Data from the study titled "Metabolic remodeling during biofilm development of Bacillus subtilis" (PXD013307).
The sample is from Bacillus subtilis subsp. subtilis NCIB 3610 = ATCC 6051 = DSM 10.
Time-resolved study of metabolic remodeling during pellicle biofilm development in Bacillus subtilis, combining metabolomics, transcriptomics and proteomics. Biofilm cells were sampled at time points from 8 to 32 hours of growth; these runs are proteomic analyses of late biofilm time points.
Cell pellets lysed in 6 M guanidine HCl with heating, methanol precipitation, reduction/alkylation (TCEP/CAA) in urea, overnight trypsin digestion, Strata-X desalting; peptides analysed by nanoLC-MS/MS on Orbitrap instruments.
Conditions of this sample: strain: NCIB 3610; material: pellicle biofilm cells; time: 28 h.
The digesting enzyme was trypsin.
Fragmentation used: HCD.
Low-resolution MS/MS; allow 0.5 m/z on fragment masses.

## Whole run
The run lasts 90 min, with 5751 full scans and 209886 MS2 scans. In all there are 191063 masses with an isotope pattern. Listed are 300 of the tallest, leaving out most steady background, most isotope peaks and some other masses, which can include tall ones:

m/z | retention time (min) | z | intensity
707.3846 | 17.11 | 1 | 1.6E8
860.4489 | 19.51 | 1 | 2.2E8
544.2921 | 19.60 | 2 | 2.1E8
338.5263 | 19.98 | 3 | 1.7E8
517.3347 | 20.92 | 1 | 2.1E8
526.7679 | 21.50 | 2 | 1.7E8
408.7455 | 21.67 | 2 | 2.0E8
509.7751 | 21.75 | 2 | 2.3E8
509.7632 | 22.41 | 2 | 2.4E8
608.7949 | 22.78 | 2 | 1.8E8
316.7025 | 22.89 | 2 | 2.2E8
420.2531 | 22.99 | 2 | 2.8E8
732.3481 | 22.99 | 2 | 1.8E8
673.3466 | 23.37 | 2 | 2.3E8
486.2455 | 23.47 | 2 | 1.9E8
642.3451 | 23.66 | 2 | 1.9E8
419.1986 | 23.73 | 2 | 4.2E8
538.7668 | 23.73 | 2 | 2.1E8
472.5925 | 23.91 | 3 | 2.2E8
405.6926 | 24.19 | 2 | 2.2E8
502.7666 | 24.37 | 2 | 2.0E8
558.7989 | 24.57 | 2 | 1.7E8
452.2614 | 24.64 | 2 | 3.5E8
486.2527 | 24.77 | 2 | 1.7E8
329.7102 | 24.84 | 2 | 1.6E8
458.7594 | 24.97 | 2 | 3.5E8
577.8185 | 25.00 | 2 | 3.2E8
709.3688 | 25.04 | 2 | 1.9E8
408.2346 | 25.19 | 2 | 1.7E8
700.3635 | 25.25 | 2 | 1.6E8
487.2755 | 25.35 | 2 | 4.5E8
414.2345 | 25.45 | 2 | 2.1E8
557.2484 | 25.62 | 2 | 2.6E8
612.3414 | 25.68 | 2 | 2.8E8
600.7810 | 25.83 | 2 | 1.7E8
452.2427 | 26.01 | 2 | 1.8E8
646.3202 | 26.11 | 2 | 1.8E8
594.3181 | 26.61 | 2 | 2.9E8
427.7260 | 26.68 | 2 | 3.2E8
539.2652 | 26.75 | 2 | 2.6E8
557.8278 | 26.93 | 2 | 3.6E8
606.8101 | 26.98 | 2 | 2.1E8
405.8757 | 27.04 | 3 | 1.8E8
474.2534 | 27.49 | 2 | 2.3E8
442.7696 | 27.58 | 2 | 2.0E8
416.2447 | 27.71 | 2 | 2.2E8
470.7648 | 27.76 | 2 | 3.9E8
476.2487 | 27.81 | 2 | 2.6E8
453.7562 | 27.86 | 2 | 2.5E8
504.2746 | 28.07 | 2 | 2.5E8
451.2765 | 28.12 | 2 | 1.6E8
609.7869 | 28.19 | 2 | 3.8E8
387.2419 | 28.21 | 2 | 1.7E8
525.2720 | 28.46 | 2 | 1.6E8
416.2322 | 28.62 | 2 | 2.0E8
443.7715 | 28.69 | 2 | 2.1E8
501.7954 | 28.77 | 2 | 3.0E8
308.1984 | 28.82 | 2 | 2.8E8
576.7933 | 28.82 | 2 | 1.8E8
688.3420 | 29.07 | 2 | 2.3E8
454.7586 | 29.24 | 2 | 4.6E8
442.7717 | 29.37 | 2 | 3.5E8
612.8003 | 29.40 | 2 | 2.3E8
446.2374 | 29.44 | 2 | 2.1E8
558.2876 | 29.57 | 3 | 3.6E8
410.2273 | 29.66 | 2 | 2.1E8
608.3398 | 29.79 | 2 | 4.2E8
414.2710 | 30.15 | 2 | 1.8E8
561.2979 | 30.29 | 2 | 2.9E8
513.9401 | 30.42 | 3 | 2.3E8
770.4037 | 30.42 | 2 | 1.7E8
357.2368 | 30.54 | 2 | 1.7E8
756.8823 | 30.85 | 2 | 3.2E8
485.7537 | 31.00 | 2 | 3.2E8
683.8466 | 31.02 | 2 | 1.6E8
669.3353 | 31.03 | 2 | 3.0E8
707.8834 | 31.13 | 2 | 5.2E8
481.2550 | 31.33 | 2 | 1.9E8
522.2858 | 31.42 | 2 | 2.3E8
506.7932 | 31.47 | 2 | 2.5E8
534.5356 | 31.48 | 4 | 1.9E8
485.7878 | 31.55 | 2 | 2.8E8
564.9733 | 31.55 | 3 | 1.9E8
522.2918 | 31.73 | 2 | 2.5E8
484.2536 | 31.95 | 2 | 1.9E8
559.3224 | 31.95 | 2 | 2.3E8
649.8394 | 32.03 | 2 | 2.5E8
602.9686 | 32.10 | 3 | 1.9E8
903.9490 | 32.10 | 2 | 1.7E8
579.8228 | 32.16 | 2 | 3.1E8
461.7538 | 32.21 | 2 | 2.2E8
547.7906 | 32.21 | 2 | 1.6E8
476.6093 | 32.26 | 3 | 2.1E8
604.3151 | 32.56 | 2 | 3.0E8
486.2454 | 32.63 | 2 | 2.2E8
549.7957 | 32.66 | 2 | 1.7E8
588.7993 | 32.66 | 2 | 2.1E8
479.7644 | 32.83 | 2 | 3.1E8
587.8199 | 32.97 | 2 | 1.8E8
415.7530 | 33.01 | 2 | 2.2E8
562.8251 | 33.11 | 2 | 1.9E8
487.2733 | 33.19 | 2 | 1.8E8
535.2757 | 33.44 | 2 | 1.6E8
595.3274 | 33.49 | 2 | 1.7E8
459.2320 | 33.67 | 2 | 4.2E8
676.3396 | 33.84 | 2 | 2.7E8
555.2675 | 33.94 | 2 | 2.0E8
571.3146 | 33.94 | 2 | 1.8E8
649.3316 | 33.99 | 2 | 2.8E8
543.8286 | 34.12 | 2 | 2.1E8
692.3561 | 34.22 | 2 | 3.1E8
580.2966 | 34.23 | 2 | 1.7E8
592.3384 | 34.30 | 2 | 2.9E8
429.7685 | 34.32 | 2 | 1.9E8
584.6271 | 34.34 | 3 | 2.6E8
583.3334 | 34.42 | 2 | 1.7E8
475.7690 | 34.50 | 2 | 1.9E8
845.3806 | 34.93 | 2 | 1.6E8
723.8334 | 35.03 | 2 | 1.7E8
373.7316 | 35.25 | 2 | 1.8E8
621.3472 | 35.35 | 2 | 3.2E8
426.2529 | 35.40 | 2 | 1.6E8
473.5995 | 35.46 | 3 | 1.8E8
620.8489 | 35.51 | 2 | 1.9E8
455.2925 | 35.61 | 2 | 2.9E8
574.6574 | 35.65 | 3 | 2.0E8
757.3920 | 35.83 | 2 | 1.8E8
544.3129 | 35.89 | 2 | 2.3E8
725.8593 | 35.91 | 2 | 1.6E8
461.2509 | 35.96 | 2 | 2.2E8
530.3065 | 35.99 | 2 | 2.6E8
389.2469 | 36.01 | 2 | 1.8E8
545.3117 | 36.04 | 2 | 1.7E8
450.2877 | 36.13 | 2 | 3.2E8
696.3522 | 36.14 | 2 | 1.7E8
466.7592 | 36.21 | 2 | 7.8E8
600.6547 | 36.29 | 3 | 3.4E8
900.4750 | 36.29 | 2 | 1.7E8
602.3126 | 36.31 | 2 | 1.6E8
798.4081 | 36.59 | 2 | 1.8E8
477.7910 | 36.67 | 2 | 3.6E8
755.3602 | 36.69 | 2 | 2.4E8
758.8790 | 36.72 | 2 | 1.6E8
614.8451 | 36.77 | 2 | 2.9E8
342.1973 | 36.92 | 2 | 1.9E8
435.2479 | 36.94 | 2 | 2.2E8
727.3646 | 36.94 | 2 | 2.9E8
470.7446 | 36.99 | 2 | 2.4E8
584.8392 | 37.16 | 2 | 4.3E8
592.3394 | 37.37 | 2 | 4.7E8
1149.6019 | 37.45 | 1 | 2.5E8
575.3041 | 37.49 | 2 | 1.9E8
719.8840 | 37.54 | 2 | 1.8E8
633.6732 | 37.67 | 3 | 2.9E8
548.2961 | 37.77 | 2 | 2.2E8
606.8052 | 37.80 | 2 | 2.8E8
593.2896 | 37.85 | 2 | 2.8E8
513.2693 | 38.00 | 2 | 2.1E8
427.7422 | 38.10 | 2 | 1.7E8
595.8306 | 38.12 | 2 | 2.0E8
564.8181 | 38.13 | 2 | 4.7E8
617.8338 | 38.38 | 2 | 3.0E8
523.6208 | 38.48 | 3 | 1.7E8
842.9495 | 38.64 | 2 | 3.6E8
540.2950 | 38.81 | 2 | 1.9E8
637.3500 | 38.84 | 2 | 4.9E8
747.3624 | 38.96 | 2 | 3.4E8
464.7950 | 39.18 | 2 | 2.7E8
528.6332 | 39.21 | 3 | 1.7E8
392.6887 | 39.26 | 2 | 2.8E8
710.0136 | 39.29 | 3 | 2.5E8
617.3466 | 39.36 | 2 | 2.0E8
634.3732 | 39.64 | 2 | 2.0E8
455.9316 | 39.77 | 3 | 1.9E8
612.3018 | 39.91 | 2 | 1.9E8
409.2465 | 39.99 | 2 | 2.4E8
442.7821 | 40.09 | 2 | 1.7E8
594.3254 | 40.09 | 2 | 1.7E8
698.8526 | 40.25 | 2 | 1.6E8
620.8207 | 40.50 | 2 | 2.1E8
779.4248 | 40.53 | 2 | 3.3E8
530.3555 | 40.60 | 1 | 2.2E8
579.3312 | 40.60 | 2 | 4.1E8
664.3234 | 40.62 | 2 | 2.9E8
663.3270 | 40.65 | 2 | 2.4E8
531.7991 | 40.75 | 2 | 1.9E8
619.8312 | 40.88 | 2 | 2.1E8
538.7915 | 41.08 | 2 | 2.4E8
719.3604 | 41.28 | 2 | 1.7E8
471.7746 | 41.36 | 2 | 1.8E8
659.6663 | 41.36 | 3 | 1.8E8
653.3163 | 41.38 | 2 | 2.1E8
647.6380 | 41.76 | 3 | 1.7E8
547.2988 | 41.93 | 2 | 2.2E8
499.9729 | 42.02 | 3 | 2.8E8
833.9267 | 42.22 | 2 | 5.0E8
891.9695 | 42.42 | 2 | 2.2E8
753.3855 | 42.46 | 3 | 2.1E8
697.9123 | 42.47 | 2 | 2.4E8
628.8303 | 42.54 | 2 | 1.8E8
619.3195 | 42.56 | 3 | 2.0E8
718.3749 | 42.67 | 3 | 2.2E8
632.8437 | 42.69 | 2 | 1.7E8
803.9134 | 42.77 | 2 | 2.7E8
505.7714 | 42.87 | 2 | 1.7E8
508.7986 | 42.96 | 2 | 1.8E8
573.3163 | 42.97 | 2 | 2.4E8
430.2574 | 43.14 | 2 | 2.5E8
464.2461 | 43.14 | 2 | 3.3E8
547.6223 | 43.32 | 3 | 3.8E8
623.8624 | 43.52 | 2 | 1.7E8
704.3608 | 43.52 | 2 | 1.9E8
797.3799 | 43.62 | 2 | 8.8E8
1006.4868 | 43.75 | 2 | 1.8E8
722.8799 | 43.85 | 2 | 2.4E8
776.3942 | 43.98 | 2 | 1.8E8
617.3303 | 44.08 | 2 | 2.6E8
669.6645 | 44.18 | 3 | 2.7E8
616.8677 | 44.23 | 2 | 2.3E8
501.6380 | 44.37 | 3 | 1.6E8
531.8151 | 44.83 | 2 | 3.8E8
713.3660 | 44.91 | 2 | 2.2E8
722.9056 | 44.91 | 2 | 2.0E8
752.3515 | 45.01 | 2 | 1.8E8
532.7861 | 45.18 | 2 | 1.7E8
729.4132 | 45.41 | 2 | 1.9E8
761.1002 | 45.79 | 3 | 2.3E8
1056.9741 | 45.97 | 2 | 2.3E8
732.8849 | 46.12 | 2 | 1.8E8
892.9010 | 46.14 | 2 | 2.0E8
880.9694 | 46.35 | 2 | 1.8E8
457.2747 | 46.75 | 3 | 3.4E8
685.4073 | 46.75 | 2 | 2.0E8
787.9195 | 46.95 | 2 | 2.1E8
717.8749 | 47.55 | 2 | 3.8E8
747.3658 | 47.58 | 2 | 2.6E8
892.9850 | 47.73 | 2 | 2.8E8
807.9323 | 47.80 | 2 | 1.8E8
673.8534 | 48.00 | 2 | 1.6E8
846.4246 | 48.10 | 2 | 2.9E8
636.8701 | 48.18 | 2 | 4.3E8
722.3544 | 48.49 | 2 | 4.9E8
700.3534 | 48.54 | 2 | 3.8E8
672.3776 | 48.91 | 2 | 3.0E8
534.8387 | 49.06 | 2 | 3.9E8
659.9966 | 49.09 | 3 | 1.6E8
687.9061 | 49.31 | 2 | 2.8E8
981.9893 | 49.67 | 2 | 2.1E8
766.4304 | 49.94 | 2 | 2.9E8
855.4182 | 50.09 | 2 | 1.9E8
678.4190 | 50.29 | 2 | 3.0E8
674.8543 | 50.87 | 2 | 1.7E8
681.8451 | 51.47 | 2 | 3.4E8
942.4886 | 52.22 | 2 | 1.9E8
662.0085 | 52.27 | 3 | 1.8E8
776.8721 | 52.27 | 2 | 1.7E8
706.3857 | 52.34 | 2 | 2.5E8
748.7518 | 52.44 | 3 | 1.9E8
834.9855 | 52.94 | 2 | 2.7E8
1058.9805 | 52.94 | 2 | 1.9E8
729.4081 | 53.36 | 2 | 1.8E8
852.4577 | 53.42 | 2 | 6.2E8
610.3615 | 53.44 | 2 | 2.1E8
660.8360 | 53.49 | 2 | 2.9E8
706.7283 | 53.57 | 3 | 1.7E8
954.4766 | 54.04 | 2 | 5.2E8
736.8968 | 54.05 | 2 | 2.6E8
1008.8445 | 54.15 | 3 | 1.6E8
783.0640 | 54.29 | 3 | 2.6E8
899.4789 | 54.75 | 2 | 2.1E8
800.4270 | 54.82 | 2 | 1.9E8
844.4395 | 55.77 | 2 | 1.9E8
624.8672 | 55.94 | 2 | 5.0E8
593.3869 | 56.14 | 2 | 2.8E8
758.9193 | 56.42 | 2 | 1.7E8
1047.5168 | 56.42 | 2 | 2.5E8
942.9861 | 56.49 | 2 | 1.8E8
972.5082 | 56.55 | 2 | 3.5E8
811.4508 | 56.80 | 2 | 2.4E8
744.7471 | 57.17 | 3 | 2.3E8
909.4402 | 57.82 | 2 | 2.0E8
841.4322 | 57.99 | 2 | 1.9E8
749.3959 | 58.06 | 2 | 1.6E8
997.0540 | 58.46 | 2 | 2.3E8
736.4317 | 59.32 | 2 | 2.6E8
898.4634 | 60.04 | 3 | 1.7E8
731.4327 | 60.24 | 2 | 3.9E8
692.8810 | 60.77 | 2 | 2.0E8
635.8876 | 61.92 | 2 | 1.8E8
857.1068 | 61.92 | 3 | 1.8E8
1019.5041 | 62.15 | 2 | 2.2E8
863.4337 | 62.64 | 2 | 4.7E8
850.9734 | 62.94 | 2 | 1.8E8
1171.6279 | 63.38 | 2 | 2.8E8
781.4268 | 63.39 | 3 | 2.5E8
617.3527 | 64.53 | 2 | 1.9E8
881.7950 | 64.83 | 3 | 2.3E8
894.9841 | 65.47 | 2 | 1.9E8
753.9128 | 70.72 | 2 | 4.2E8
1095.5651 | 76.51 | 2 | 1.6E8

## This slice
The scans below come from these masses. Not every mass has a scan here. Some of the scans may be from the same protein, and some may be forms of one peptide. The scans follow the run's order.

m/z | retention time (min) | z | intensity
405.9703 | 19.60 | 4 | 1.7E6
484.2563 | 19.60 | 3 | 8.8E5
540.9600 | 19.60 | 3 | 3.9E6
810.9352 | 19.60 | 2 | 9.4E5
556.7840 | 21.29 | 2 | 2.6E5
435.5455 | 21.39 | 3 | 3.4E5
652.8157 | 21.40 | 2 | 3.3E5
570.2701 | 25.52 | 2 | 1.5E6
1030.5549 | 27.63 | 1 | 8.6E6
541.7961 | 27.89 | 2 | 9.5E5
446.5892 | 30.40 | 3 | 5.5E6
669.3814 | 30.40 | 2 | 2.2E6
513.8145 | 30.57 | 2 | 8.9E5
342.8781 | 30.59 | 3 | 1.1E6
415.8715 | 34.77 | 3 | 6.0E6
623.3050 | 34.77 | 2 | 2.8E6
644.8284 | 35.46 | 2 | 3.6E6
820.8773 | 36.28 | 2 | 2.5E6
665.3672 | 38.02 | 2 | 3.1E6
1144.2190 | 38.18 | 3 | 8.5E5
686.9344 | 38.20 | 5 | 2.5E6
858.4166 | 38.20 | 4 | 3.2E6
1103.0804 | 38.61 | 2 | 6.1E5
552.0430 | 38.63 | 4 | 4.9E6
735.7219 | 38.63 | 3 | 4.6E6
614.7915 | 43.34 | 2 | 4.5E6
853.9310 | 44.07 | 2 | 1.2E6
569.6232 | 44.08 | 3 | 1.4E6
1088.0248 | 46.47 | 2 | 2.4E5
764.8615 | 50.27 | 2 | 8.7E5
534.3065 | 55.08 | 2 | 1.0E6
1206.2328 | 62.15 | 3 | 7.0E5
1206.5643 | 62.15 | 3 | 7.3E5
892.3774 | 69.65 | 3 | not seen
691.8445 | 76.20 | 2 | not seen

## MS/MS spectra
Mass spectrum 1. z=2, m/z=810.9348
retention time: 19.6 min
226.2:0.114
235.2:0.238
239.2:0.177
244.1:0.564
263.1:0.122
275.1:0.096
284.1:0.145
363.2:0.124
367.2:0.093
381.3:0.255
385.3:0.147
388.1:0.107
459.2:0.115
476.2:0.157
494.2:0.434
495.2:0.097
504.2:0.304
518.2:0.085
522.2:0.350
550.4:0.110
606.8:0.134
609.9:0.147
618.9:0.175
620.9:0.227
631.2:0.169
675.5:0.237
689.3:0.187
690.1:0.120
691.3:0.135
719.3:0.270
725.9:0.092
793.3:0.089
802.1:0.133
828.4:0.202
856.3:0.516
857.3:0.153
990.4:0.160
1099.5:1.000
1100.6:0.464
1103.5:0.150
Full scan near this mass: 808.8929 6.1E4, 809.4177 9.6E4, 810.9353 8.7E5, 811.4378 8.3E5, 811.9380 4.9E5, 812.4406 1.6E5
Ions assigned:
244.1	y(2)+
381.3	y(3)+
518.2	y(4)+
631.2	y(5)+
1099.5	y(10)+
550.4	y(10)++
618.9	y(11)++
725.9	y(13)++
284.1	b(3)+
385.3	b(4)+
522.2	b(5)+
990.4	b(10)+
1103.5	b(11)+
620.9	b(12)++
226.2	y(2)-H2O+
363.2	y(3)-H2O+
367.2	b(4)-H2O+
504.2	b(5)-H2O+
494.2	a(5)+
802.1	p-H2O++
1100.6	y(10)+ isotope
What it could be:
1) AVLTHPAQGDLHHPK (99%)
Protein: Kinase-associated lipoprotein B (kapB, Q08429)

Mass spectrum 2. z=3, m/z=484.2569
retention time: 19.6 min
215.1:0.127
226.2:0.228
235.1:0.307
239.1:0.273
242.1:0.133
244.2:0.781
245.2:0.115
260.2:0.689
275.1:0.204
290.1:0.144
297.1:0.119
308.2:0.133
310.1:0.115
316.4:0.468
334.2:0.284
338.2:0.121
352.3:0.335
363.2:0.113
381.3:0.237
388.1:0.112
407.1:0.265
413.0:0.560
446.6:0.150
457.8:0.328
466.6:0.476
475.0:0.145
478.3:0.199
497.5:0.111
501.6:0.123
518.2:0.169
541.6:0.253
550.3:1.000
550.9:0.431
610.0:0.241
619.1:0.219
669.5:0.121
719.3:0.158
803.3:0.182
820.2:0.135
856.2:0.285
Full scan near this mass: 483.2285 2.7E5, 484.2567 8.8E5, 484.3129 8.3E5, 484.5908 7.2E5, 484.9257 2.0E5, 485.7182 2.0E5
Compared with scan 1, this peptide measures about 170.11 Da lighter. The two peak together, so the shorter may have broken off the longer in the ion source. Shared peaks include that scan's y(2)+, y(3)+, y(4)+, y(10)++ and y(11)++. Shifted by that mass: that scan's b(4)+ to 215.1 (b(2)+ here), b(5)+ to 352.3 (b(3)+ here).
Ions assigned:
244.2	y(2)+
381.3	y(3)+
518.2	y(4)+
466.6	y(8)++
550.3	y(10)++
619.1	y(11)++
413.0	y(11)+++
669.5	y(12)++
215.1	b(2)+
352.3	b(3)+
226.2	y(2)-H2O+
610.0	y(11)-H2O++
803.3	y(7)+ or b(8)-NH3+
478.3	p-H2O+++
What it could be:
1) LTHPAQGDLHHPK (99%)
Protein: Kinase-associated lipoprotein B (kapB, Q08429)

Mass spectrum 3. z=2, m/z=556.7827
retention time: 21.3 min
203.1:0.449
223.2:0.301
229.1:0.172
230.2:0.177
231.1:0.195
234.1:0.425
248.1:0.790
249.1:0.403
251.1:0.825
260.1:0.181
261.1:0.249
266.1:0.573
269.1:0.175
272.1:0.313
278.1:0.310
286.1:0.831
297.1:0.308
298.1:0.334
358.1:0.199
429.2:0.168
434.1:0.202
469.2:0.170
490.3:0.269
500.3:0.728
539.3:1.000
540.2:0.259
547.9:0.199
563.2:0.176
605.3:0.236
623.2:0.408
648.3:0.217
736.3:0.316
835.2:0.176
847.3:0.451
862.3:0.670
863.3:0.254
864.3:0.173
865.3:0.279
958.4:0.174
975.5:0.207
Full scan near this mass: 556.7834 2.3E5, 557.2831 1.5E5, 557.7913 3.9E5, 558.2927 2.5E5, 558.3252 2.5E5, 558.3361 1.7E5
Ions assigned:
248.1	y(2)+
490.3	y(4)+
605.3	y(5)+
847.3	y(7)+
975.5	y(8)+
266.1	b(2)+
623.2	b(5)+
736.3	b(6)+
865.3	b(7)+
231.1	y(2)-NH3+
958.4	y(8)-NH3+
547.9	p-H2O++
What it could be:
1) HQLEDLETK (99%)
Protein: Major cardiolipin synthase ClsA (clsA, P71040)

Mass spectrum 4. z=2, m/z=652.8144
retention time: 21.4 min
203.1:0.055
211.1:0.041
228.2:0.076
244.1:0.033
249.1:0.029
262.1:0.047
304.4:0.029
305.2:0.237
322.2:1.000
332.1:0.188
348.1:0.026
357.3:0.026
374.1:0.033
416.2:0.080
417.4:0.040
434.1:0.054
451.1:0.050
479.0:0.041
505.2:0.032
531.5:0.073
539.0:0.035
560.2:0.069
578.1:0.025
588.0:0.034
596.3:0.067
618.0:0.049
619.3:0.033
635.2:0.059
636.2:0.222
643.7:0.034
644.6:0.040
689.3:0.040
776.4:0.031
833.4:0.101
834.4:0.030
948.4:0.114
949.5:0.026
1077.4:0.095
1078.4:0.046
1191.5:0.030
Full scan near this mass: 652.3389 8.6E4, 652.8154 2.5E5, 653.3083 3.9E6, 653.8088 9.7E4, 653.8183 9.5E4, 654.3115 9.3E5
Ions assigned:
374.1	y(3)+
560.2	y(4)+
689.3	y(5)+
776.4	y(6)+
833.4	y(7)+
948.4	y(8)+
1077.4	y(9)+
1191.5	y(10)+
596.3	y(10)++
228.2	b(2)+
211.1	b(2)-NH3+
834.4	y(7)+ isotope
949.5	y(8)+ isotope
1078.4	y(9)+ isotope
What it could be:
1) LNEDGSEWAKR (99%)
Protein: Kinase-associated lipoprotein B (kapB, Q08429)

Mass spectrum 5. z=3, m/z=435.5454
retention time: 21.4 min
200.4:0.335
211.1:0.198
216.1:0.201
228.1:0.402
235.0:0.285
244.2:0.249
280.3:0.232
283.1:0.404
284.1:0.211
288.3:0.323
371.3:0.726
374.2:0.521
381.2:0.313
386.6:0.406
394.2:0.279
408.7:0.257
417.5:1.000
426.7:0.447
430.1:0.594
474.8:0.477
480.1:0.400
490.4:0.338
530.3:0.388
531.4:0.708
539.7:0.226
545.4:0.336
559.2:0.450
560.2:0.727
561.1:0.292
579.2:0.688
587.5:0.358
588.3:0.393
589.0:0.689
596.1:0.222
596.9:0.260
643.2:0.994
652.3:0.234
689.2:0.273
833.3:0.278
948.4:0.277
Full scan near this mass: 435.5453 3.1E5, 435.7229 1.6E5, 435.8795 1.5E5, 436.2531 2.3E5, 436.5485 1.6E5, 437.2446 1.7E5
Same neutral mass as scan 4, at another charge and at about the same time. Shared peaks include scan 4's b(2)+, y(3)+, y(4)+, y(5)+, y(7)+, y(8)+ and y(10)++.
Ions assigned:
374.2	y(3)+
560.2	y(4)+
689.2	y(5)+
833.3	y(7)+
417.5	y(7)++
948.4	y(8)+
474.8	y(8)++
539.7	y(9)++
596.1	y(10)++
228.1	b(2)+
211.1	b(2)-NH3+
408.7	y(7)-NH3++ or y(7)-H2O++
561.1	y(4)+ isotope
What it could be:
1) LNEDGSEWAKR (99%)
Protein: Kinase-associated lipoprotein B (kapB, Q08429)

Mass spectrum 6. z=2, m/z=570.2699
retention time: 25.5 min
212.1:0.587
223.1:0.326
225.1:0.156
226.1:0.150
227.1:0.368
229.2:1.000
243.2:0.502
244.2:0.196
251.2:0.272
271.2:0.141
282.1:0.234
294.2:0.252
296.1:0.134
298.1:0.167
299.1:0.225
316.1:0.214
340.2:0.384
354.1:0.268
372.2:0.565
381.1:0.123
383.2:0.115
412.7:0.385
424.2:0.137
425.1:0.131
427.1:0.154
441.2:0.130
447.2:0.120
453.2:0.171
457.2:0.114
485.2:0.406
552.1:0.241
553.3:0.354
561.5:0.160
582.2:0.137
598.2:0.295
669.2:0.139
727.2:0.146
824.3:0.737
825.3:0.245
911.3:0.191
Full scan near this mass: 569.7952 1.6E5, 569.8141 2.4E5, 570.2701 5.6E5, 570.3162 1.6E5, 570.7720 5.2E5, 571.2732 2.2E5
Ions assigned:
243.2	y(2)+
372.2	y(3)+
485.2	y(4)+
598.2	y(5)+
727.2	y(6)+
824.3	y(7)+
412.7	y(7)++
911.3	y(8)+
229.2	b(2)+
316.1	b(3)+
225.1	y(2)-H2O+
354.1	y(3)-H2O+
212.1	b(2)-NH3+
298.1	b(3)-H2O+
299.1	b(3)-NH3+
561.5	p-H2O++
825.3	y(7)+ isotope
What it could be:
1) NNSPELIESH (99%)
Protein: Abasic site processing protein YoqW (yoqW, O31916)

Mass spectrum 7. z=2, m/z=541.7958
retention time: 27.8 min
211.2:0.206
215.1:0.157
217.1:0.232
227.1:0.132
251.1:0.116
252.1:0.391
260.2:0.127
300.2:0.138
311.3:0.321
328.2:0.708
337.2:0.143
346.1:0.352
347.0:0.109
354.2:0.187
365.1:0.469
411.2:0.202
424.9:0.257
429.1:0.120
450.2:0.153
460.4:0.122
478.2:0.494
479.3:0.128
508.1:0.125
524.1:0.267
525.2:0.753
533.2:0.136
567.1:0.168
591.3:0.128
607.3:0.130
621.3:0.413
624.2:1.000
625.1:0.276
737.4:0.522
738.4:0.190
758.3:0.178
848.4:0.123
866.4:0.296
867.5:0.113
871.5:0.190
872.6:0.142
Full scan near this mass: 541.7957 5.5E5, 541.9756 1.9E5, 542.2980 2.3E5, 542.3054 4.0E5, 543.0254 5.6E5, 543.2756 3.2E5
Ions assigned:
260.2	y(2)+
624.2	y(6)+
737.4	y(7)+
866.4	y(8)+
217.1	b(2)+
346.1	b(3)+
607.3	y(6)-NH3+
625.1	y(6)+ isotope
738.4	y(7)+ isotope
867.5	y(8)+ isotope
What it could be:
1) DTEIGGHLIK (99%)
Protein: Putative cytochrome P450 YjiB (yjiB, O34374)

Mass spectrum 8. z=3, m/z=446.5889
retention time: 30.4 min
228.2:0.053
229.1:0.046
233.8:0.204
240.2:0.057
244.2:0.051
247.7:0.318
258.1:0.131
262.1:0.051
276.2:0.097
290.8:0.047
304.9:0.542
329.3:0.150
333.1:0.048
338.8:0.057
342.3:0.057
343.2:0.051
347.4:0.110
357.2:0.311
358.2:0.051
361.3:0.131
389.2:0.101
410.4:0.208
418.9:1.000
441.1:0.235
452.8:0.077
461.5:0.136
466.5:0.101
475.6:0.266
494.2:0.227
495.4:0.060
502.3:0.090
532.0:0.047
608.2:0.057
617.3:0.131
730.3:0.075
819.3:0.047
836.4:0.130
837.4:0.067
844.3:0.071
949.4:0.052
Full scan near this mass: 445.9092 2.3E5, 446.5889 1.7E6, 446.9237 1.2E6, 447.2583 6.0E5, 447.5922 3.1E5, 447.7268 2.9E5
Ions assigned:
276.2	y(2)+
389.2	y(3)+
502.3	y(4)+
617.3	y(5)+
730.3	y(6)+
844.3	y(7)+
244.2	b(2)+
357.2	b(3)+
494.2	b(4)+
247.7	b(4)++
608.2	b(5)+
304.9	b(5)++
361.3	b(6)++
836.4	b(7)+
418.9	b(7)++
949.4	b(8)+
475.6	b(8)++
532.0	b(9)++
258.1	y(2)-H2O+
819.3	b(7)-NH3+
329.3	a(3)+
358.2	b(3)+ isotope
495.4	b(4)+ isotope
837.4	b(7)+ isotope
What it could be:
1) RSLHNLDILEK (99%)
Protein: Kinase-associated lipoprotein B (kapB, Q08429)

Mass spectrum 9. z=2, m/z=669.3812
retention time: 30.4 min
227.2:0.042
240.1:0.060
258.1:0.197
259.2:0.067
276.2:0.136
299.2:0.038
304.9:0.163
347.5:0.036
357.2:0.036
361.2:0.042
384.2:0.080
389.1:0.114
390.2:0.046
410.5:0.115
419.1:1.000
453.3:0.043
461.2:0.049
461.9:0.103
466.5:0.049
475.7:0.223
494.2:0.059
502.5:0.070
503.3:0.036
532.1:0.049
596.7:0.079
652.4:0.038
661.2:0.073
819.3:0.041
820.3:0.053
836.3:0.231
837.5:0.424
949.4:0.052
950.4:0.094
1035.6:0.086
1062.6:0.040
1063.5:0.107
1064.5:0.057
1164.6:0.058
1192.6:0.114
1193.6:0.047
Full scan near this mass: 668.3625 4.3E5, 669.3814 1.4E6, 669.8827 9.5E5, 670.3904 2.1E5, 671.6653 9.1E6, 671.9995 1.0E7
Same neutral mass as scan 8, at another charge and at about the same time. Shared peaks include scan 8's b(4)+, b(6)++, b(7)+, b(7)++, b(8)+, b(8)++, y(2)+ and y(3)+.
Ions assigned:
276.2	y(2)+
389.1	y(3)+
357.2	b(3)+
494.2	b(4)+
361.2	b(6)++
836.3	b(7)+
419.1	b(7)++
949.4	b(8)+
475.7	b(8)++
1062.6	b(9)+
258.1	y(2)-H2O+
1164.6	y(10)-NH3+
227.2	b(2)-NH3+
819.3	b(7)-NH3+
What it could be:
1) RSLHNLDILEK (99%)
Protein: Kinase-associated lipoprotein B (kapB, Q08429)

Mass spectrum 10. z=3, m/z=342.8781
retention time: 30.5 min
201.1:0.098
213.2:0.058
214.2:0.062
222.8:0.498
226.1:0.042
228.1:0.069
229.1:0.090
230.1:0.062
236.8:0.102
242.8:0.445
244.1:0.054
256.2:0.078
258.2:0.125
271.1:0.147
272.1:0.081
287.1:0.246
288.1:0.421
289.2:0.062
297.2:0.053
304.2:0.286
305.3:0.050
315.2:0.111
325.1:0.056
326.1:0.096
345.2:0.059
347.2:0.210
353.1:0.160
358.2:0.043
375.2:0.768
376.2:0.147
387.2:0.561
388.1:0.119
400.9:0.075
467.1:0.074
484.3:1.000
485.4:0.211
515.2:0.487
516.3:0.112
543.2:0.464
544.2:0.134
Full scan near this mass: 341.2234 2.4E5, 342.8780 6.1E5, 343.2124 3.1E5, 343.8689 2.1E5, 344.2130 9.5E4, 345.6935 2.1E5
Ions assigned:
288.1	y(2)+
387.2	y(3)+
484.3	y(4)+
242.8	y(4)++
304.2	b(2)+
375.2	b(3)+
236.8	b(4)++
543.2	b(5)+
271.1	y(2)-NH3+
287.1	b(2)-NH3+
358.2	b(3)-NH3+
347.2	a(3)+
376.2	b(3)+ isotope
388.1	y(3)+ isotope
485.4	y(4)+ isotope
544.2	b(5)+ isotope
What it could be:
1) FRAPAPVLR (99%)
Protein: Putative cytochrome P450 YjiB (yjiB, O34374)

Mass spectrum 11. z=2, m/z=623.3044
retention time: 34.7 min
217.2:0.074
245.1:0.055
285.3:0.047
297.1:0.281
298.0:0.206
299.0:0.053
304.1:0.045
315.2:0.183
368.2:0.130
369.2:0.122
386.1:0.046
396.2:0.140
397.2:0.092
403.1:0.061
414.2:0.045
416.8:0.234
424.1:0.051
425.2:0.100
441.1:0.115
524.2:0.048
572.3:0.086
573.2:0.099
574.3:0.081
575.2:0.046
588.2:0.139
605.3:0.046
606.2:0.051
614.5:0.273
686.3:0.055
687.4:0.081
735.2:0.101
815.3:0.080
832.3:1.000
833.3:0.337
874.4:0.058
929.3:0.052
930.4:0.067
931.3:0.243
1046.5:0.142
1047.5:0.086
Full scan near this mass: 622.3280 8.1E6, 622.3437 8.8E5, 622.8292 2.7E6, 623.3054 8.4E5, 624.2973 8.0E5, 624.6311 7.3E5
Ions assigned:
304.1	y(2)+
441.1	y(3)+
588.2	y(4)+
735.2	y(5)+
368.2	y(5)++
832.3	y(6)+
416.8	y(6)++
931.3	y(7)+
1046.5	y(8)+
524.2	y(8)++
315.2	b(3)+
414.2	b(4)+
424.1	y(3)-NH3+
815.3	y(6)-NH3+
297.1	b(3)-H2O+
396.2	b(4)-H2O+
386.1	a(4)+
614.5	p-H2O++
833.3	y(6)+ isotope
1047.5	y(8)+ isotope
What it could be:
1) QADVPFFHER (99%)
Protein: Kinase-associated lipoprotein B (kapB, Q08429)

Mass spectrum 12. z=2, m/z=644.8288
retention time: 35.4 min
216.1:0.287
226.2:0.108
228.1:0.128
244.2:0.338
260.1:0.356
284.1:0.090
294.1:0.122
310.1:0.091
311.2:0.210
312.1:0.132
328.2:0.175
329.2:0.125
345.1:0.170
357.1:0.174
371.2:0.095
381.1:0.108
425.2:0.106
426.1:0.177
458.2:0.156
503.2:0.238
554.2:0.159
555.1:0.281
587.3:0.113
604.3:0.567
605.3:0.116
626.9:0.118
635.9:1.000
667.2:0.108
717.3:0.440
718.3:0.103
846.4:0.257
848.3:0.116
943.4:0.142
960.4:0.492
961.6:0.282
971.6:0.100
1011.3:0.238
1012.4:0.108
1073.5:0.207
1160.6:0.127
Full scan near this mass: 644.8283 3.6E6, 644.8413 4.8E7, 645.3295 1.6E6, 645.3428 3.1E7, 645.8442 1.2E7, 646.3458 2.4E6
Ions assigned:
848.3	y(7)+
328.2	b(3)+
554.2	b(5)+
943.4	y(8)-H2O+
310.1	b(3)-H2O+
635.9	p-H2O++
What it could be:
1) MPVILTDENEK (90%)
Protein: Abasic site processing protein YoqW (yoqW, O31916)

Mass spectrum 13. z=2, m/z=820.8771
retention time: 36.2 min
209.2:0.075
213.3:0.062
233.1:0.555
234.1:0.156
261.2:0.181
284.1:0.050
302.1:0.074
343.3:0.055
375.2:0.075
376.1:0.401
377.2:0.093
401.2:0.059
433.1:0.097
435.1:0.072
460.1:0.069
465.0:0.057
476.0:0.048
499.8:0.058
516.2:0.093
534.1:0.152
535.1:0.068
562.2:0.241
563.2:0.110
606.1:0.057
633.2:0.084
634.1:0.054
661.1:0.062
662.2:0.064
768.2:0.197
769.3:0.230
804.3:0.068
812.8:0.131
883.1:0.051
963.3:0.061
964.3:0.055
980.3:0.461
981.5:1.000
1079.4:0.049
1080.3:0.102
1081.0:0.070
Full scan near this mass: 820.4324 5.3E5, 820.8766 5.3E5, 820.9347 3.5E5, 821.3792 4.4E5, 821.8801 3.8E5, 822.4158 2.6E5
Ions assigned:
375.2	y(3)+
768.2	y(6)+
980.3	y(8)+
261.2	b(2)+
376.1	b(3)+
433.1	b(4)+
562.2	b(5)+
661.1	b(6)+
233.1	a(2)+
534.1	a(5)+
633.2	a(6)+ or y(11)++
812.8	p-NH3++
377.2	b(3)+ isotope
563.2	b(5)+ isotope
What it could be:
1) PYDGEVPDYTESLR (99%)
Protein: Kinase-associated lipoprotein B (kapB, Q08429)

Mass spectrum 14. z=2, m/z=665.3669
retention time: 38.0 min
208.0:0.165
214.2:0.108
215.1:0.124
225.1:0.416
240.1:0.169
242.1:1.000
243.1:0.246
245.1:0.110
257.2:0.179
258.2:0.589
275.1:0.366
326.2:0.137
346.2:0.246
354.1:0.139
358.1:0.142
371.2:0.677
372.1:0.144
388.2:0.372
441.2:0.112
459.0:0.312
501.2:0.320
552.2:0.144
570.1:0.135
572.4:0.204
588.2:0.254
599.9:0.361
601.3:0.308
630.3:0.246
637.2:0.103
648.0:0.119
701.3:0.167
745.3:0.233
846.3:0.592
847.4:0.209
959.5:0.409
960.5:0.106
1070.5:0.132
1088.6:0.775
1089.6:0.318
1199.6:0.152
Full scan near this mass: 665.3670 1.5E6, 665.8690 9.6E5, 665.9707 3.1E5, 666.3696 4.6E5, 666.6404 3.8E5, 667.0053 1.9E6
Ions assigned:
275.1	y(2)+
388.2	y(3)+
501.2	y(4)+
630.3	y(5)+
745.3	y(6)+
846.3	y(7)+
959.5	y(8)+
1088.6	y(9)+
242.1	b(2)+
371.2	b(3)+
257.2	y(2)-H2O+
1070.5	y(9)-H2O+
1199.6	y(10)-NH3+
225.1	b(2)-NH3+
354.1	b(3)-NH3+
214.2	a(2)+
372.1	b(3)+ isotope
847.4	y(7)+ isotope
960.5	y(8)+ isotope
1089.6	y(9)+ isotope
What it could be:
1) IQEITDELIQK (99%)
Protein: Putative cytochrome P450 YjiB (yjiB, O34374)

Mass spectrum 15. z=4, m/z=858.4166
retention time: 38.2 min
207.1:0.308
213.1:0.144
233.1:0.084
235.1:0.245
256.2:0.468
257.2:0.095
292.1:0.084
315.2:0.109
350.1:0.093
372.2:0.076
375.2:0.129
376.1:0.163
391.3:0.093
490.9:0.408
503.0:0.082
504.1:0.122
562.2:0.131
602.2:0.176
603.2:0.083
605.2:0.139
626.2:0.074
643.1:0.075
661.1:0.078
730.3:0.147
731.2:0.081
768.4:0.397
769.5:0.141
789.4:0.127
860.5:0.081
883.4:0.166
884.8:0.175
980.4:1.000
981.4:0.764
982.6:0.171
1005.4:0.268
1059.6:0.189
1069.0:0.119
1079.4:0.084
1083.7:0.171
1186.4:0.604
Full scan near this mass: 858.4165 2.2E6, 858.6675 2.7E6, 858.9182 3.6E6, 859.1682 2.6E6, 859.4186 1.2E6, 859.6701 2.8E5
Relative to scan 13, the neutral mass is about 1789.90 Da heavier. Shared peaks include that scan's y(3)+, y(6)+ and y(8)+.
Ions assigned:
375.2	y(3)+
504.1	y(4)+
768.4	y(6)+
883.4	y(7)+
980.4	y(8)+
490.9	y(8)++
1079.4	y(9)+
884.8	y(15)++
1069.0	y(18)++
256.2	b(3)+
1083.7	b(19)++
661.1	y(17)-H2O+++
605.2	b(6)+ or y(5)+
769.5	y(6)+ isotope
981.4	y(8)+ isotope
What it could be:
1) ALAYGEQTNIPHHMVKPYDGEVPDYTESLR (90%)
Protein: Kinase-associated lipoprotein B (kapB, Q08429)

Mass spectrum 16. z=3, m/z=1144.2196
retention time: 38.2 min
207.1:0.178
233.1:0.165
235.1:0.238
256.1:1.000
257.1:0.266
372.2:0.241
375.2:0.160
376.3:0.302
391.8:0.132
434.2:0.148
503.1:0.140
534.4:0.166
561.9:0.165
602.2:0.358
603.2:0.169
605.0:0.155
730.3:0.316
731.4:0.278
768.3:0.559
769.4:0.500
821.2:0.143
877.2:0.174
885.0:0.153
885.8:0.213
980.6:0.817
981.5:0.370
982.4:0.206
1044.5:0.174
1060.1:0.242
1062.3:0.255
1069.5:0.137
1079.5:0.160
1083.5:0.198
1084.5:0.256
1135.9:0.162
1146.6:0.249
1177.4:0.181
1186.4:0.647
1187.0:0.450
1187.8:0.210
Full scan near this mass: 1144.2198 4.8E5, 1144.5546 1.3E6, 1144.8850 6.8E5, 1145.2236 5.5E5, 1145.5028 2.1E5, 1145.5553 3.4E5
Same neutral mass as scan 15, at another charge and at about the same time. Shared peaks include that scan's b(3)+, b(19)++, y(3)+, y(6)+, y(8)+, y(9)+ and y(15)++.
Ions assigned:
375.2	y(3)+
768.3	y(6)+
980.6	y(8)+
1079.5	y(9)+
821.2	y(14)++
885.0	y(15)++
256.1	b(3)+
1083.5	b(19)++
1044.5	b(10)-NH3+
981.5	y(8)+ isotope
What it could be:
1) ALAYGEQTNIPHHMVKPYDGEVPDYTESLR (90%)
Protein: Kinase-associated lipoprotein B (kapB, Q08429)

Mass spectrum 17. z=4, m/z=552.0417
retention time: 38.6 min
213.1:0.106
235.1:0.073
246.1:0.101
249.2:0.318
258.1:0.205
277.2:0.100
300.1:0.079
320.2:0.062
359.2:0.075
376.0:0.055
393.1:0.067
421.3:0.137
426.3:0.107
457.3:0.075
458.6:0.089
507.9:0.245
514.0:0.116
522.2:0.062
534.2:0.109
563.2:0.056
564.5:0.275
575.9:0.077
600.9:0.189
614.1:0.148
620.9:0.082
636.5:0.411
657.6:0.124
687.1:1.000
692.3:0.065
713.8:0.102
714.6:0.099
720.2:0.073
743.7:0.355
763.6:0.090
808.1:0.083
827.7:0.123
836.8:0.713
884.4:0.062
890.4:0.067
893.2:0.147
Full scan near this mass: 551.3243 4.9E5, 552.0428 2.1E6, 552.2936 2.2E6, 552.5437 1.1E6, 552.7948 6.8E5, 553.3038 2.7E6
Ions assigned:
246.1	y(2)+
359.2	y(3)+
522.2	y(4)+
884.4	y(7)+
600.9	y(9)++
636.5	y(10)++
687.1	y(11)++
743.7	y(12)++
808.1	y(13)++
836.8	y(14)++
893.2	y(15)++
258.1	b(3)+
421.3	b(4)+
534.2	b(5)+
720.2	b(7)+
393.1	a(4)+
563.2	a(6)+
692.3	a(7)+
458.6	y(11)+++ or b(9)-H2O++
What it could be:
1) TGVYIGEITAC[Carbamidomethyl]RPQHYLVK (99%)
Protein: Kinase-associated lipoprotein B (kapB, Q08429)

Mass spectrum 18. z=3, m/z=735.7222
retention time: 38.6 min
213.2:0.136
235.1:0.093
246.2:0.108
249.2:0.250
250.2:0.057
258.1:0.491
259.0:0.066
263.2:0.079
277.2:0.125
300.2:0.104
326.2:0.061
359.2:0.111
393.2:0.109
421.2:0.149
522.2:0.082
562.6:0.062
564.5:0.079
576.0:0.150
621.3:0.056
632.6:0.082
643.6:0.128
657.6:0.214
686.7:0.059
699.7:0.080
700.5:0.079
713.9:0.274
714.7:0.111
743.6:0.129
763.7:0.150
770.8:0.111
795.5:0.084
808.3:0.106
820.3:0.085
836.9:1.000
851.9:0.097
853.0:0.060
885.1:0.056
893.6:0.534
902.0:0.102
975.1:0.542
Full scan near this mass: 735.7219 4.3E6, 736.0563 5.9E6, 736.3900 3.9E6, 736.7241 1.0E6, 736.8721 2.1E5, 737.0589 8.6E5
The same neutral mass as scan 17, at another charge and at about the same time. Recurring here: scan 17's b(4)+, y(2)+, y(3)+, y(4)+, y(11)++, y(12)++, y(13)++ and y(14)++.
Ions assigned:
246.2	y(2)+
359.2	y(3)+
522.2	y(4)+
686.7	y(11)++
743.6	y(12)++
808.3	y(13)++
836.9	y(14)++
258.1	b(3)+
421.2	b(4)+
393.2	a(4)+
What it could be:
1) TGVYIGEITAC[Carbamidomethyl]RPQHYLVK (99%)
Protein: Kinase-associated lipoprotein B (kapB, Q08429)

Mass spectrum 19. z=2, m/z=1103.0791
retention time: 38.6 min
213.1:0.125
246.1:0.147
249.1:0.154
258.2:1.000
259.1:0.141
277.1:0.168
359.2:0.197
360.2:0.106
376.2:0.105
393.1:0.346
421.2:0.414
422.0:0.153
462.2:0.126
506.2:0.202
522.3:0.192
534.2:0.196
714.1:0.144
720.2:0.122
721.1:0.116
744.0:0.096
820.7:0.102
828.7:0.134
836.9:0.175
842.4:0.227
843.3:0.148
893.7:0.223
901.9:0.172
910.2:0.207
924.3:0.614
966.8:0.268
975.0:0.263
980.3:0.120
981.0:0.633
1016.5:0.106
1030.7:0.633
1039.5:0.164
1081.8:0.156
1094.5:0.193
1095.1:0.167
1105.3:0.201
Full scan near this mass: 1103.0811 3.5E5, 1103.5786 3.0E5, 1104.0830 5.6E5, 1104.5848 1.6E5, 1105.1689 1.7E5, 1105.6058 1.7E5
The same neutral mass as scan 18, at another charge and at about the same time. The peaks in common include scan 18's b(3)+, b(4)+, y(2)+, y(3)+ and y(4)+.
Ions assigned:
246.1	y(2)+
359.2	y(3)+
522.3	y(4)+
258.2	b(3)+
421.2	b(4)+
534.2	b(5)+
720.2	b(7)+
842.4	b(15)++
924.3	b(16)++
393.1	a(4)+
506.2	a(5)+
422.0	b(4)+ isotope
What it could be:
1) TGVYIGEITAC[Carbamidomethyl]RPQHYLVK (90%)
Protein: Kinase-associated lipoprotein B (kapB, Q08429)

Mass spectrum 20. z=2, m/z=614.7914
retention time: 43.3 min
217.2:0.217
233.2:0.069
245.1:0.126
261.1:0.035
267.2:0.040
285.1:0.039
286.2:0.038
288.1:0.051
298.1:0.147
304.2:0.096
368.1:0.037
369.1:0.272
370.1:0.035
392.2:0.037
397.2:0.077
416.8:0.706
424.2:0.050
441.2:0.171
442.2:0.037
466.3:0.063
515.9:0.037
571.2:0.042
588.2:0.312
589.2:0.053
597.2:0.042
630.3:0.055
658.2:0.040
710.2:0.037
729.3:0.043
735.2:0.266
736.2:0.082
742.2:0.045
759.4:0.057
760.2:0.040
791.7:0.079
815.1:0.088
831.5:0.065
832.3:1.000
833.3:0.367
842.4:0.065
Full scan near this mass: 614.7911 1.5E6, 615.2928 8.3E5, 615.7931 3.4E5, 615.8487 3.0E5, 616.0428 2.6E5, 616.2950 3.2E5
Relative to scan 11, this peptide measures about 17.03 Da lighter. The peaks in common include scan 11's y(2)+, y(3)+, y(4)+, y(5)+, y(5)++, y(6)+ and y(6)++. Moved by the same mass: that scan's b(3)+ to 298.1, b(4)+ to 397.2.
Ions assigned:
304.2	y(2)+
441.2	y(3)+
588.2	y(4)+
735.2	y(5)+
368.1	y(5)++
832.3	y(6)+
416.8	y(6)++
298.1	b(3)+
397.2	b(4)+
424.2	y(3)-NH3+
571.2	y(4)-NH3+
369.1	a(4)+
442.2	y(3)+ isotope
589.2	y(4)+ isotope
736.2	y(5)+ isotope
833.3	y(6)+ isotope
What it could be:
1) [Gln->pyro-Glu]-QADVPFFHER (99%)
Protein: Kinase-associated lipoprotein B (kapB, Q08429)

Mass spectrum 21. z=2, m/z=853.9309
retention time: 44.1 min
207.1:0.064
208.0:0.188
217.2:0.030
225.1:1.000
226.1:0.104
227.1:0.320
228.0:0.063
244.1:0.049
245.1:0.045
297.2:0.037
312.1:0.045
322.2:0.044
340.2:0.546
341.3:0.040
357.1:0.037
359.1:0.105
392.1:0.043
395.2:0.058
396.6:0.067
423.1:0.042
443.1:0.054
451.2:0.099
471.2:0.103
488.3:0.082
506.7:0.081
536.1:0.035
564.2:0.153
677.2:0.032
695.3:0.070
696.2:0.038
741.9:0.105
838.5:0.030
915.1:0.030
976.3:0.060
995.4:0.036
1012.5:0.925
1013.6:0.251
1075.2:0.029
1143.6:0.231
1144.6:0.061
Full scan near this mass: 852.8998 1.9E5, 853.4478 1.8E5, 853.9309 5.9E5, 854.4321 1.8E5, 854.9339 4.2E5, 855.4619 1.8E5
Ions assigned:
359.1	y(3)+
488.3	y(4)+
1012.5	y(9)+
506.7	y(9)++
1143.6	y(10)+
741.9	y(13)++
225.1	b(2)+
322.2	b(3)+
451.2	b(4)+
564.2	b(5)+
695.3	b(6)+
471.2	y(4)-NH3+
995.4	y(9)-NH3+
207.1	b(2)-H2O+
208.0	b(2)-NH3+
677.2	b(6)-H2O+
423.1	a(4)+
696.2	b(6)+ isotope
1013.6	y(9)+ isotope
1144.6	y(10)+ isotope
What it could be:
1) SHPELMPQAVEEALR (99%)
Protein: Putative cytochrome P450 YjiB (yjiB, O34374)

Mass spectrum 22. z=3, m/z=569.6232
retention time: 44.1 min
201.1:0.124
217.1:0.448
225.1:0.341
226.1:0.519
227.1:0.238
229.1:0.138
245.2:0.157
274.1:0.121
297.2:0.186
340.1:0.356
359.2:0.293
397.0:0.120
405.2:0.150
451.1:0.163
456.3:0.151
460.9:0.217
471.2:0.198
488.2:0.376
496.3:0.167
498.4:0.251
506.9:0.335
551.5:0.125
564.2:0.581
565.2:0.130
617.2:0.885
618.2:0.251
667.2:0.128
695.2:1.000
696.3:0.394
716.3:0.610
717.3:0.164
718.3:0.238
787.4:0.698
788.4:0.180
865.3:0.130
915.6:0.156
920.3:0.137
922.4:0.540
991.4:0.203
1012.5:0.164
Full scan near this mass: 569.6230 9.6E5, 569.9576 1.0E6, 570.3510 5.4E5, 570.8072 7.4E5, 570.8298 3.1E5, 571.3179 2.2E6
The same neutral mass as scan 21, in a different charge state and at about the same time. The peaks in common include scan 21's b(2)+, b(4)+, b(5)+, b(6)+, y(3)+, y(4)+, y(9)+ and y(9)++.
Ions assigned:
359.2	y(3)+
488.2	y(4)+
617.2	y(5)+
716.3	y(6)+
787.4	y(7)+
915.6	y(8)+
1012.5	y(9)+
506.9	y(9)++
225.1	b(2)+
451.1	b(4)+
226.1	b(4)++
564.2	b(5)+
695.2	b(6)+
397.0	b(7)++
920.3	b(8)+
460.9	b(8)++
991.4	b(9)+
496.3	b(9)++
471.2	y(4)-NH3+
667.2	a(6)+
565.2	b(5)+ isotope
618.2	y(5)+ isotope
696.3	b(6)+ isotope
717.3	y(6)+ isotope
788.4	y(7)+ isotope
What it could be:
1) SHPELMPQAVEEALR (99%)
Protein: Putative cytochrome P450 YjiB (yjiB, O34374)

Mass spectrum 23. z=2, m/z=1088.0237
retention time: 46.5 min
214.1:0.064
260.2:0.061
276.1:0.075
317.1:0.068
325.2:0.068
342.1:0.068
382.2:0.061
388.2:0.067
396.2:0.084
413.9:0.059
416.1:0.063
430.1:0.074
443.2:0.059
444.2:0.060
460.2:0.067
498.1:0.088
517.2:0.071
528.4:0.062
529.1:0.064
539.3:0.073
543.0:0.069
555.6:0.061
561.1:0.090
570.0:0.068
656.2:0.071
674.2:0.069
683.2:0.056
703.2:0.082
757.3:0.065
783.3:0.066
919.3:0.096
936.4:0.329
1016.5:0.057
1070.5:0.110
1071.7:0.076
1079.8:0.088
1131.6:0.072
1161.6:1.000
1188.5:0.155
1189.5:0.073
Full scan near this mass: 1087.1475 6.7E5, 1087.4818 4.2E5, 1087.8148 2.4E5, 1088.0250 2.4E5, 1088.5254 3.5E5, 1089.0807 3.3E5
Ions assigned:
260.2	y(2)+
388.2	y(3)+
517.2	y(4)+
703.2	y(5)+
919.3	y(7)+
1131.6	y(9)+
1188.5	y(10)+
570.0	b(6)-NH3+
683.2	b(7)-NH3+
1079.8	p-NH3++
1189.5	y(10)+ isotope
What it could be:
1) GNVGMQIVTSGPDSEWEQIK (90%)
Protein: Major cardiolipin synthase ClsA (clsA, P71040)

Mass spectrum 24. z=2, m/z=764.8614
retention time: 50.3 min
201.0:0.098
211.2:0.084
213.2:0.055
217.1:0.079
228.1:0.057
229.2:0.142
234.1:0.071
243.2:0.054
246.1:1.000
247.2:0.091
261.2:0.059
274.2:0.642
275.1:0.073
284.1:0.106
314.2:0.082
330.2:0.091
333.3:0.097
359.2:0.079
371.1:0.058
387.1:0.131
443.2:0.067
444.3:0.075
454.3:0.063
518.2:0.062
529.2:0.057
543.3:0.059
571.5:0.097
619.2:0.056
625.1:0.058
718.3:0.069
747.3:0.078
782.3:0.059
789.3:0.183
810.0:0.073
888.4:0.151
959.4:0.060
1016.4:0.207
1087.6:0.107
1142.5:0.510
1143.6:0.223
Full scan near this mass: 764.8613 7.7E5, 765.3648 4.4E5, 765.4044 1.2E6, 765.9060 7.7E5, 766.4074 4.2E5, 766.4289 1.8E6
Ions assigned:
333.3	y(2)+
625.1	y(4)+
1142.5	y(9)+
274.2	b(2)+
387.1	b(3)+
444.3	y(3)-H2O+
246.1	a(2)+
359.2	a(3)+
1143.6	y(9)+ isotope
What it could be:
1) C[Carbamidomethyl]IIPADSFYEWK (90%)
Protein: Abasic site processing protein YoqW (yoqW, O31916) (or a close relative)

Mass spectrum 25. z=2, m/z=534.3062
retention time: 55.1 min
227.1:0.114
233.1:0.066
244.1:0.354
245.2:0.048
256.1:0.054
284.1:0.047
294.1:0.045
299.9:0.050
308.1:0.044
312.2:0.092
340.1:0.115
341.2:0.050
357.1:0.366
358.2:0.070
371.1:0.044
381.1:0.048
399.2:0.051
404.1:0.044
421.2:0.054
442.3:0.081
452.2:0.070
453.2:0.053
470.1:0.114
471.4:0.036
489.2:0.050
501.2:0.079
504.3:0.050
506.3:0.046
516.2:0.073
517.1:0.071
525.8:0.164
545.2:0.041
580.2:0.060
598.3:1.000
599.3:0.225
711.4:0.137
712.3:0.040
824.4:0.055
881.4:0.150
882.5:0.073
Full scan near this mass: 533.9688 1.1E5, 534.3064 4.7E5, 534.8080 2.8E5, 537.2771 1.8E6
Ions assigned:
404.1	y(3)+
501.2	y(4)+
598.3	y(5)+
711.4	y(6)+
824.4	y(7)+
881.4	y(8)+
244.1	b(2)+
357.1	b(3)+
470.1	b(4)+
340.1	b(3)-NH3+
452.2	b(4)-H2O+
442.3	a(4)+
358.2	b(3)+ isotope
599.3	y(5)+ isotope
712.3	y(6)+ isotope
882.5	y(8)+ isotope
What it could be:
1) WGLIPPWAK (99%)
Protein: Abasic site processing protein YoqW (yoqW, O31916) (or a close relative)

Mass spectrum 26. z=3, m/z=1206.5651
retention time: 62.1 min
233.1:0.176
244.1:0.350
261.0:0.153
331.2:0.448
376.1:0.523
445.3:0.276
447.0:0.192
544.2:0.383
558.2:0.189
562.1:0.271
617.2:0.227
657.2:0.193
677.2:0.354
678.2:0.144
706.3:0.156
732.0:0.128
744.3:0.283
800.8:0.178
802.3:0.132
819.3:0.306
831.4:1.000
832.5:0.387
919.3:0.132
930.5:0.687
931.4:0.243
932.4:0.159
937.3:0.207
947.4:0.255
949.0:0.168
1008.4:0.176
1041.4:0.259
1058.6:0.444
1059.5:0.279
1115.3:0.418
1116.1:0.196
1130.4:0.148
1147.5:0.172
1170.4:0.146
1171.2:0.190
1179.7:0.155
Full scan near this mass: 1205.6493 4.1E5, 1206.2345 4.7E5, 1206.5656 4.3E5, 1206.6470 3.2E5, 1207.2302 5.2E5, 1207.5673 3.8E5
Ions assigned:
244.1	y(2)+
331.2	y(3)+
445.3	y(4)+
544.2	y(5)+
657.2	y(6)+
744.3	y(7)+
831.4	y(8)+
930.5	y(9)+
1058.6	y(10)+
1179.7	y(21)++
706.3	b(6)+
819.3	b(7)+
947.4	b(8)+
1147.5	b(10)+
802.3	b(7)-NH3+
1130.4	b(10)-NH3+
919.3	a(8)+
832.5	y(8)+ isotope
931.4	y(9)+ isotope
1059.5	y(10)+ isotope
What it could be:
1) NTDPDYLQSLLLPYDADDM[Oxidation]EAYQVSSLVNSPK (55%)
2) NTDPDYLQSLLQPYDADDMEAYQVSSLVNSPK at M+1 (35%)
The evidence is split between these peptides.
Protein: a variant or close relative of Abasic site processing protein YoqW (yoqW, O31916), if the peptide is right

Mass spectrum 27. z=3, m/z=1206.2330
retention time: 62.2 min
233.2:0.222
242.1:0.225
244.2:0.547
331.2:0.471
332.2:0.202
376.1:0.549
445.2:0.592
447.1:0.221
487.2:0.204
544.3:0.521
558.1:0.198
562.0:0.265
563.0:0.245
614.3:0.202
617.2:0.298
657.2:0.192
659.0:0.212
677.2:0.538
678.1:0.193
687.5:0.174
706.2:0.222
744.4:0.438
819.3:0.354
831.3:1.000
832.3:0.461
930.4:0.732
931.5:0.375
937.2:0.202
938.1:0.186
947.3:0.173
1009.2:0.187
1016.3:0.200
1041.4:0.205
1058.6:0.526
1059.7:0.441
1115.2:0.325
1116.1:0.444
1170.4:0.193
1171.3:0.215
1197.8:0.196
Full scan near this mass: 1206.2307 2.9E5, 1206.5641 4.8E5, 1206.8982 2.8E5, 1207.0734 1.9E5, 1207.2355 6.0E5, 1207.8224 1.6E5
Ions assigned:
244.2	y(2)+
331.2	y(3)+
445.2	y(4)+
544.3	y(5)+
657.2	y(6)+
744.4	y(7)+
831.3	y(8)+
930.4	y(9)+
1058.6	y(10)+
1115.2	y(20)++
706.2	b(6)+
819.3	b(7)+
947.3	b(8)+
1016.3	b(9)-H2O+
832.3	y(8)+ isotope
931.5	y(9)+ isotope
1059.7	y(10)+ isotope
What it could be:
1) NTDPDYLQSLLQPYDADDMEAYQVSSLVNSPK (90%)
Protein: Abasic site processing protein YoqW (yoqW, O31916)

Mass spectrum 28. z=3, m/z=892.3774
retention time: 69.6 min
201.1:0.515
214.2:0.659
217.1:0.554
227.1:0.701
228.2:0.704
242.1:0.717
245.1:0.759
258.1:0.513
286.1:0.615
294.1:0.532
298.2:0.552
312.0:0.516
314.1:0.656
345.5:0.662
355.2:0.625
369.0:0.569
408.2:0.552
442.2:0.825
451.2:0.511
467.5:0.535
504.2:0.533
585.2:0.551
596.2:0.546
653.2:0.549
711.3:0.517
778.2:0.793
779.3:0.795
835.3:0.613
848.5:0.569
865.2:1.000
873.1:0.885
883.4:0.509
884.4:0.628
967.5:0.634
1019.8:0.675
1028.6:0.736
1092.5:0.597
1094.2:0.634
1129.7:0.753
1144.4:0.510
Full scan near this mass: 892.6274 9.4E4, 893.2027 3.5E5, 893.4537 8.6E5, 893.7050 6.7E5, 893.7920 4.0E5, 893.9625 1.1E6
Ions assigned: no ion series assigned
What it could be: unidentified

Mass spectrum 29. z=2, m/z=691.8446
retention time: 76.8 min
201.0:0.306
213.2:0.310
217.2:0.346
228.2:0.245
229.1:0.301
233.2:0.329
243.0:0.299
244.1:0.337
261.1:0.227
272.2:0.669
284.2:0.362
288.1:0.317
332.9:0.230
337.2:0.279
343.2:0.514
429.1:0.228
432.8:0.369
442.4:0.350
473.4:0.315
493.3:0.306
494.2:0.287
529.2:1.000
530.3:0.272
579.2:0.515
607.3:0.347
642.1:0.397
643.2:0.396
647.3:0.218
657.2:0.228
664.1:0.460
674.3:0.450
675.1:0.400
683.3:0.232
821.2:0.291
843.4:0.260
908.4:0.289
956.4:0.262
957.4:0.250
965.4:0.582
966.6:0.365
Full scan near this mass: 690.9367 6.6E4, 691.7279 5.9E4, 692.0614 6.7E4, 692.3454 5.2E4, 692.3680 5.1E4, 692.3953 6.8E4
Ions assigned: no ion series assigned
What it could be: not identified

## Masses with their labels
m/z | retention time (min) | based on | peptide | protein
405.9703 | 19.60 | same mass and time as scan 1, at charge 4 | AVLTHPAQGDLHHPK | kapB
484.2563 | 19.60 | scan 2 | LTHPAQGDLHHPK | kapB
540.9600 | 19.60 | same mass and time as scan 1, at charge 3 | AVLTHPAQGDLHHPK | kapB
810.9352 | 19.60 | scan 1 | AVLTHPAQGDLHHPK | kapB
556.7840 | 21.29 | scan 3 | HQLEDLETK | clsA
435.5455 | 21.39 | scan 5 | LNEDGSEWAKR | kapB
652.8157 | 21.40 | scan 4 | LNEDGSEWAKR | kapB
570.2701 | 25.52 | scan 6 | NNSPELIESH | yoqW
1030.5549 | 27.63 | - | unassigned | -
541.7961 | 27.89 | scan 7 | DTEIGGHLIK | yjiB
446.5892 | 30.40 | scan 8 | RSLHNLDILEK | kapB
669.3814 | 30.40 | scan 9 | RSLHNLDILEK | kapB
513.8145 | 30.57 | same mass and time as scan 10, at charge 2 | FRAPAPVLR | yjiB
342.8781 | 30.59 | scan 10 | FRAPAPVLR | yjiB
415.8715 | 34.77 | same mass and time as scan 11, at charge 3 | QADVPFFHER | kapB
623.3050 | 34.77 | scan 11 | QADVPFFHER | kapB
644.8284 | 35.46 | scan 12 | MPVILTDENEK | yoqW
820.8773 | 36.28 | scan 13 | PYDGEVPDYTESLR | kapB
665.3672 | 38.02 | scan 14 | IQEITDELIQK | yjiB
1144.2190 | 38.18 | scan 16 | ALAYGEQTNIPHHMVKPYDGEVPDYTESLR | kapB
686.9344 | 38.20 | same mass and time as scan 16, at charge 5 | ALAYGEQTNIPHHMVKPYDGEVPDYTESLR | kapB
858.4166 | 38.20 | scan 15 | ALAYGEQTNIPHHMVKPYDGEVPDYTESLR | kapB
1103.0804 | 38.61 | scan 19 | TGVYIGEITAC[Carbamidomethyl]RPQHYLVK | kapB
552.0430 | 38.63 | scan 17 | TGVYIGEITAC[Carbamidomethyl]RPQHYLVK | kapB
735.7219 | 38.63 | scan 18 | TGVYIGEITAC[Carbamidomethyl]RPQHYLVK | kapB
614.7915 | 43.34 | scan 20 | [Gln->pyro-Glu]-QADVPFFHER | kapB
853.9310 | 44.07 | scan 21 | SHPELMPQAVEEALR | yjiB
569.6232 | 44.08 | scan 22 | SHPELMPQAVEEALR | yjiB
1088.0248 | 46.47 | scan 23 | GNVGMQIVTSGPDSEWEQIK | clsA
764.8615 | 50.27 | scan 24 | C[Carbamidomethyl]IIPADSFYEWK | yoqW (or a close relative)
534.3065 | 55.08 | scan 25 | WGLIPPWAK | yoqW (or a close relative)
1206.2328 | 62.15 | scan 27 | NTDPDYLQSLLQPYDADDMEAYQVSSLVNSPK | yoqW
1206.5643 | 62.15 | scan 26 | NTDPDYLQSLLLPYDADDM[Oxidation]EAYQVSSLVNSPK (uncertain) | a variant or close relative of yoqW, if the peptide is right
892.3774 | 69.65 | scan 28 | unassigned | -
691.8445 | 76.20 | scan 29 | unassigned | -

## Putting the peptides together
- Scans 1, 2, 4, 5, 8, 9, 11, 13, 15, 16, 17, 18, 19 and 20: 8 peptides of Kinase-associated lipoprotein B (kapB, Q08429). These scans cover residues 16-34, 37-61, 63-92 and 102-122 of its 128 residues.
- Scans 3 and 23: 2 peptides of Major cardiolipin synthase ClsA (clsA, P71040). These scans cover residues 80-88 and 300-319 of its 482 residues.
- Scans 6, 12, 24, 25 and 27: 5 peptides of Abasic site processing protein YoqW (yoqW, O31916). These scans cover residues 58-66, 97-108, 166-176 and 183-224 of its 224 residues. 2 of the peptides could also come from a close relative. Scan 26 may belong here too.
- Scans 7, 10, 14, 21 and 22: 4 peptides of Putative cytochrome P450 YjiB (yjiB, O34374). These scans cover residues 112-122, 267-290 and 296-305 of its 396 residues.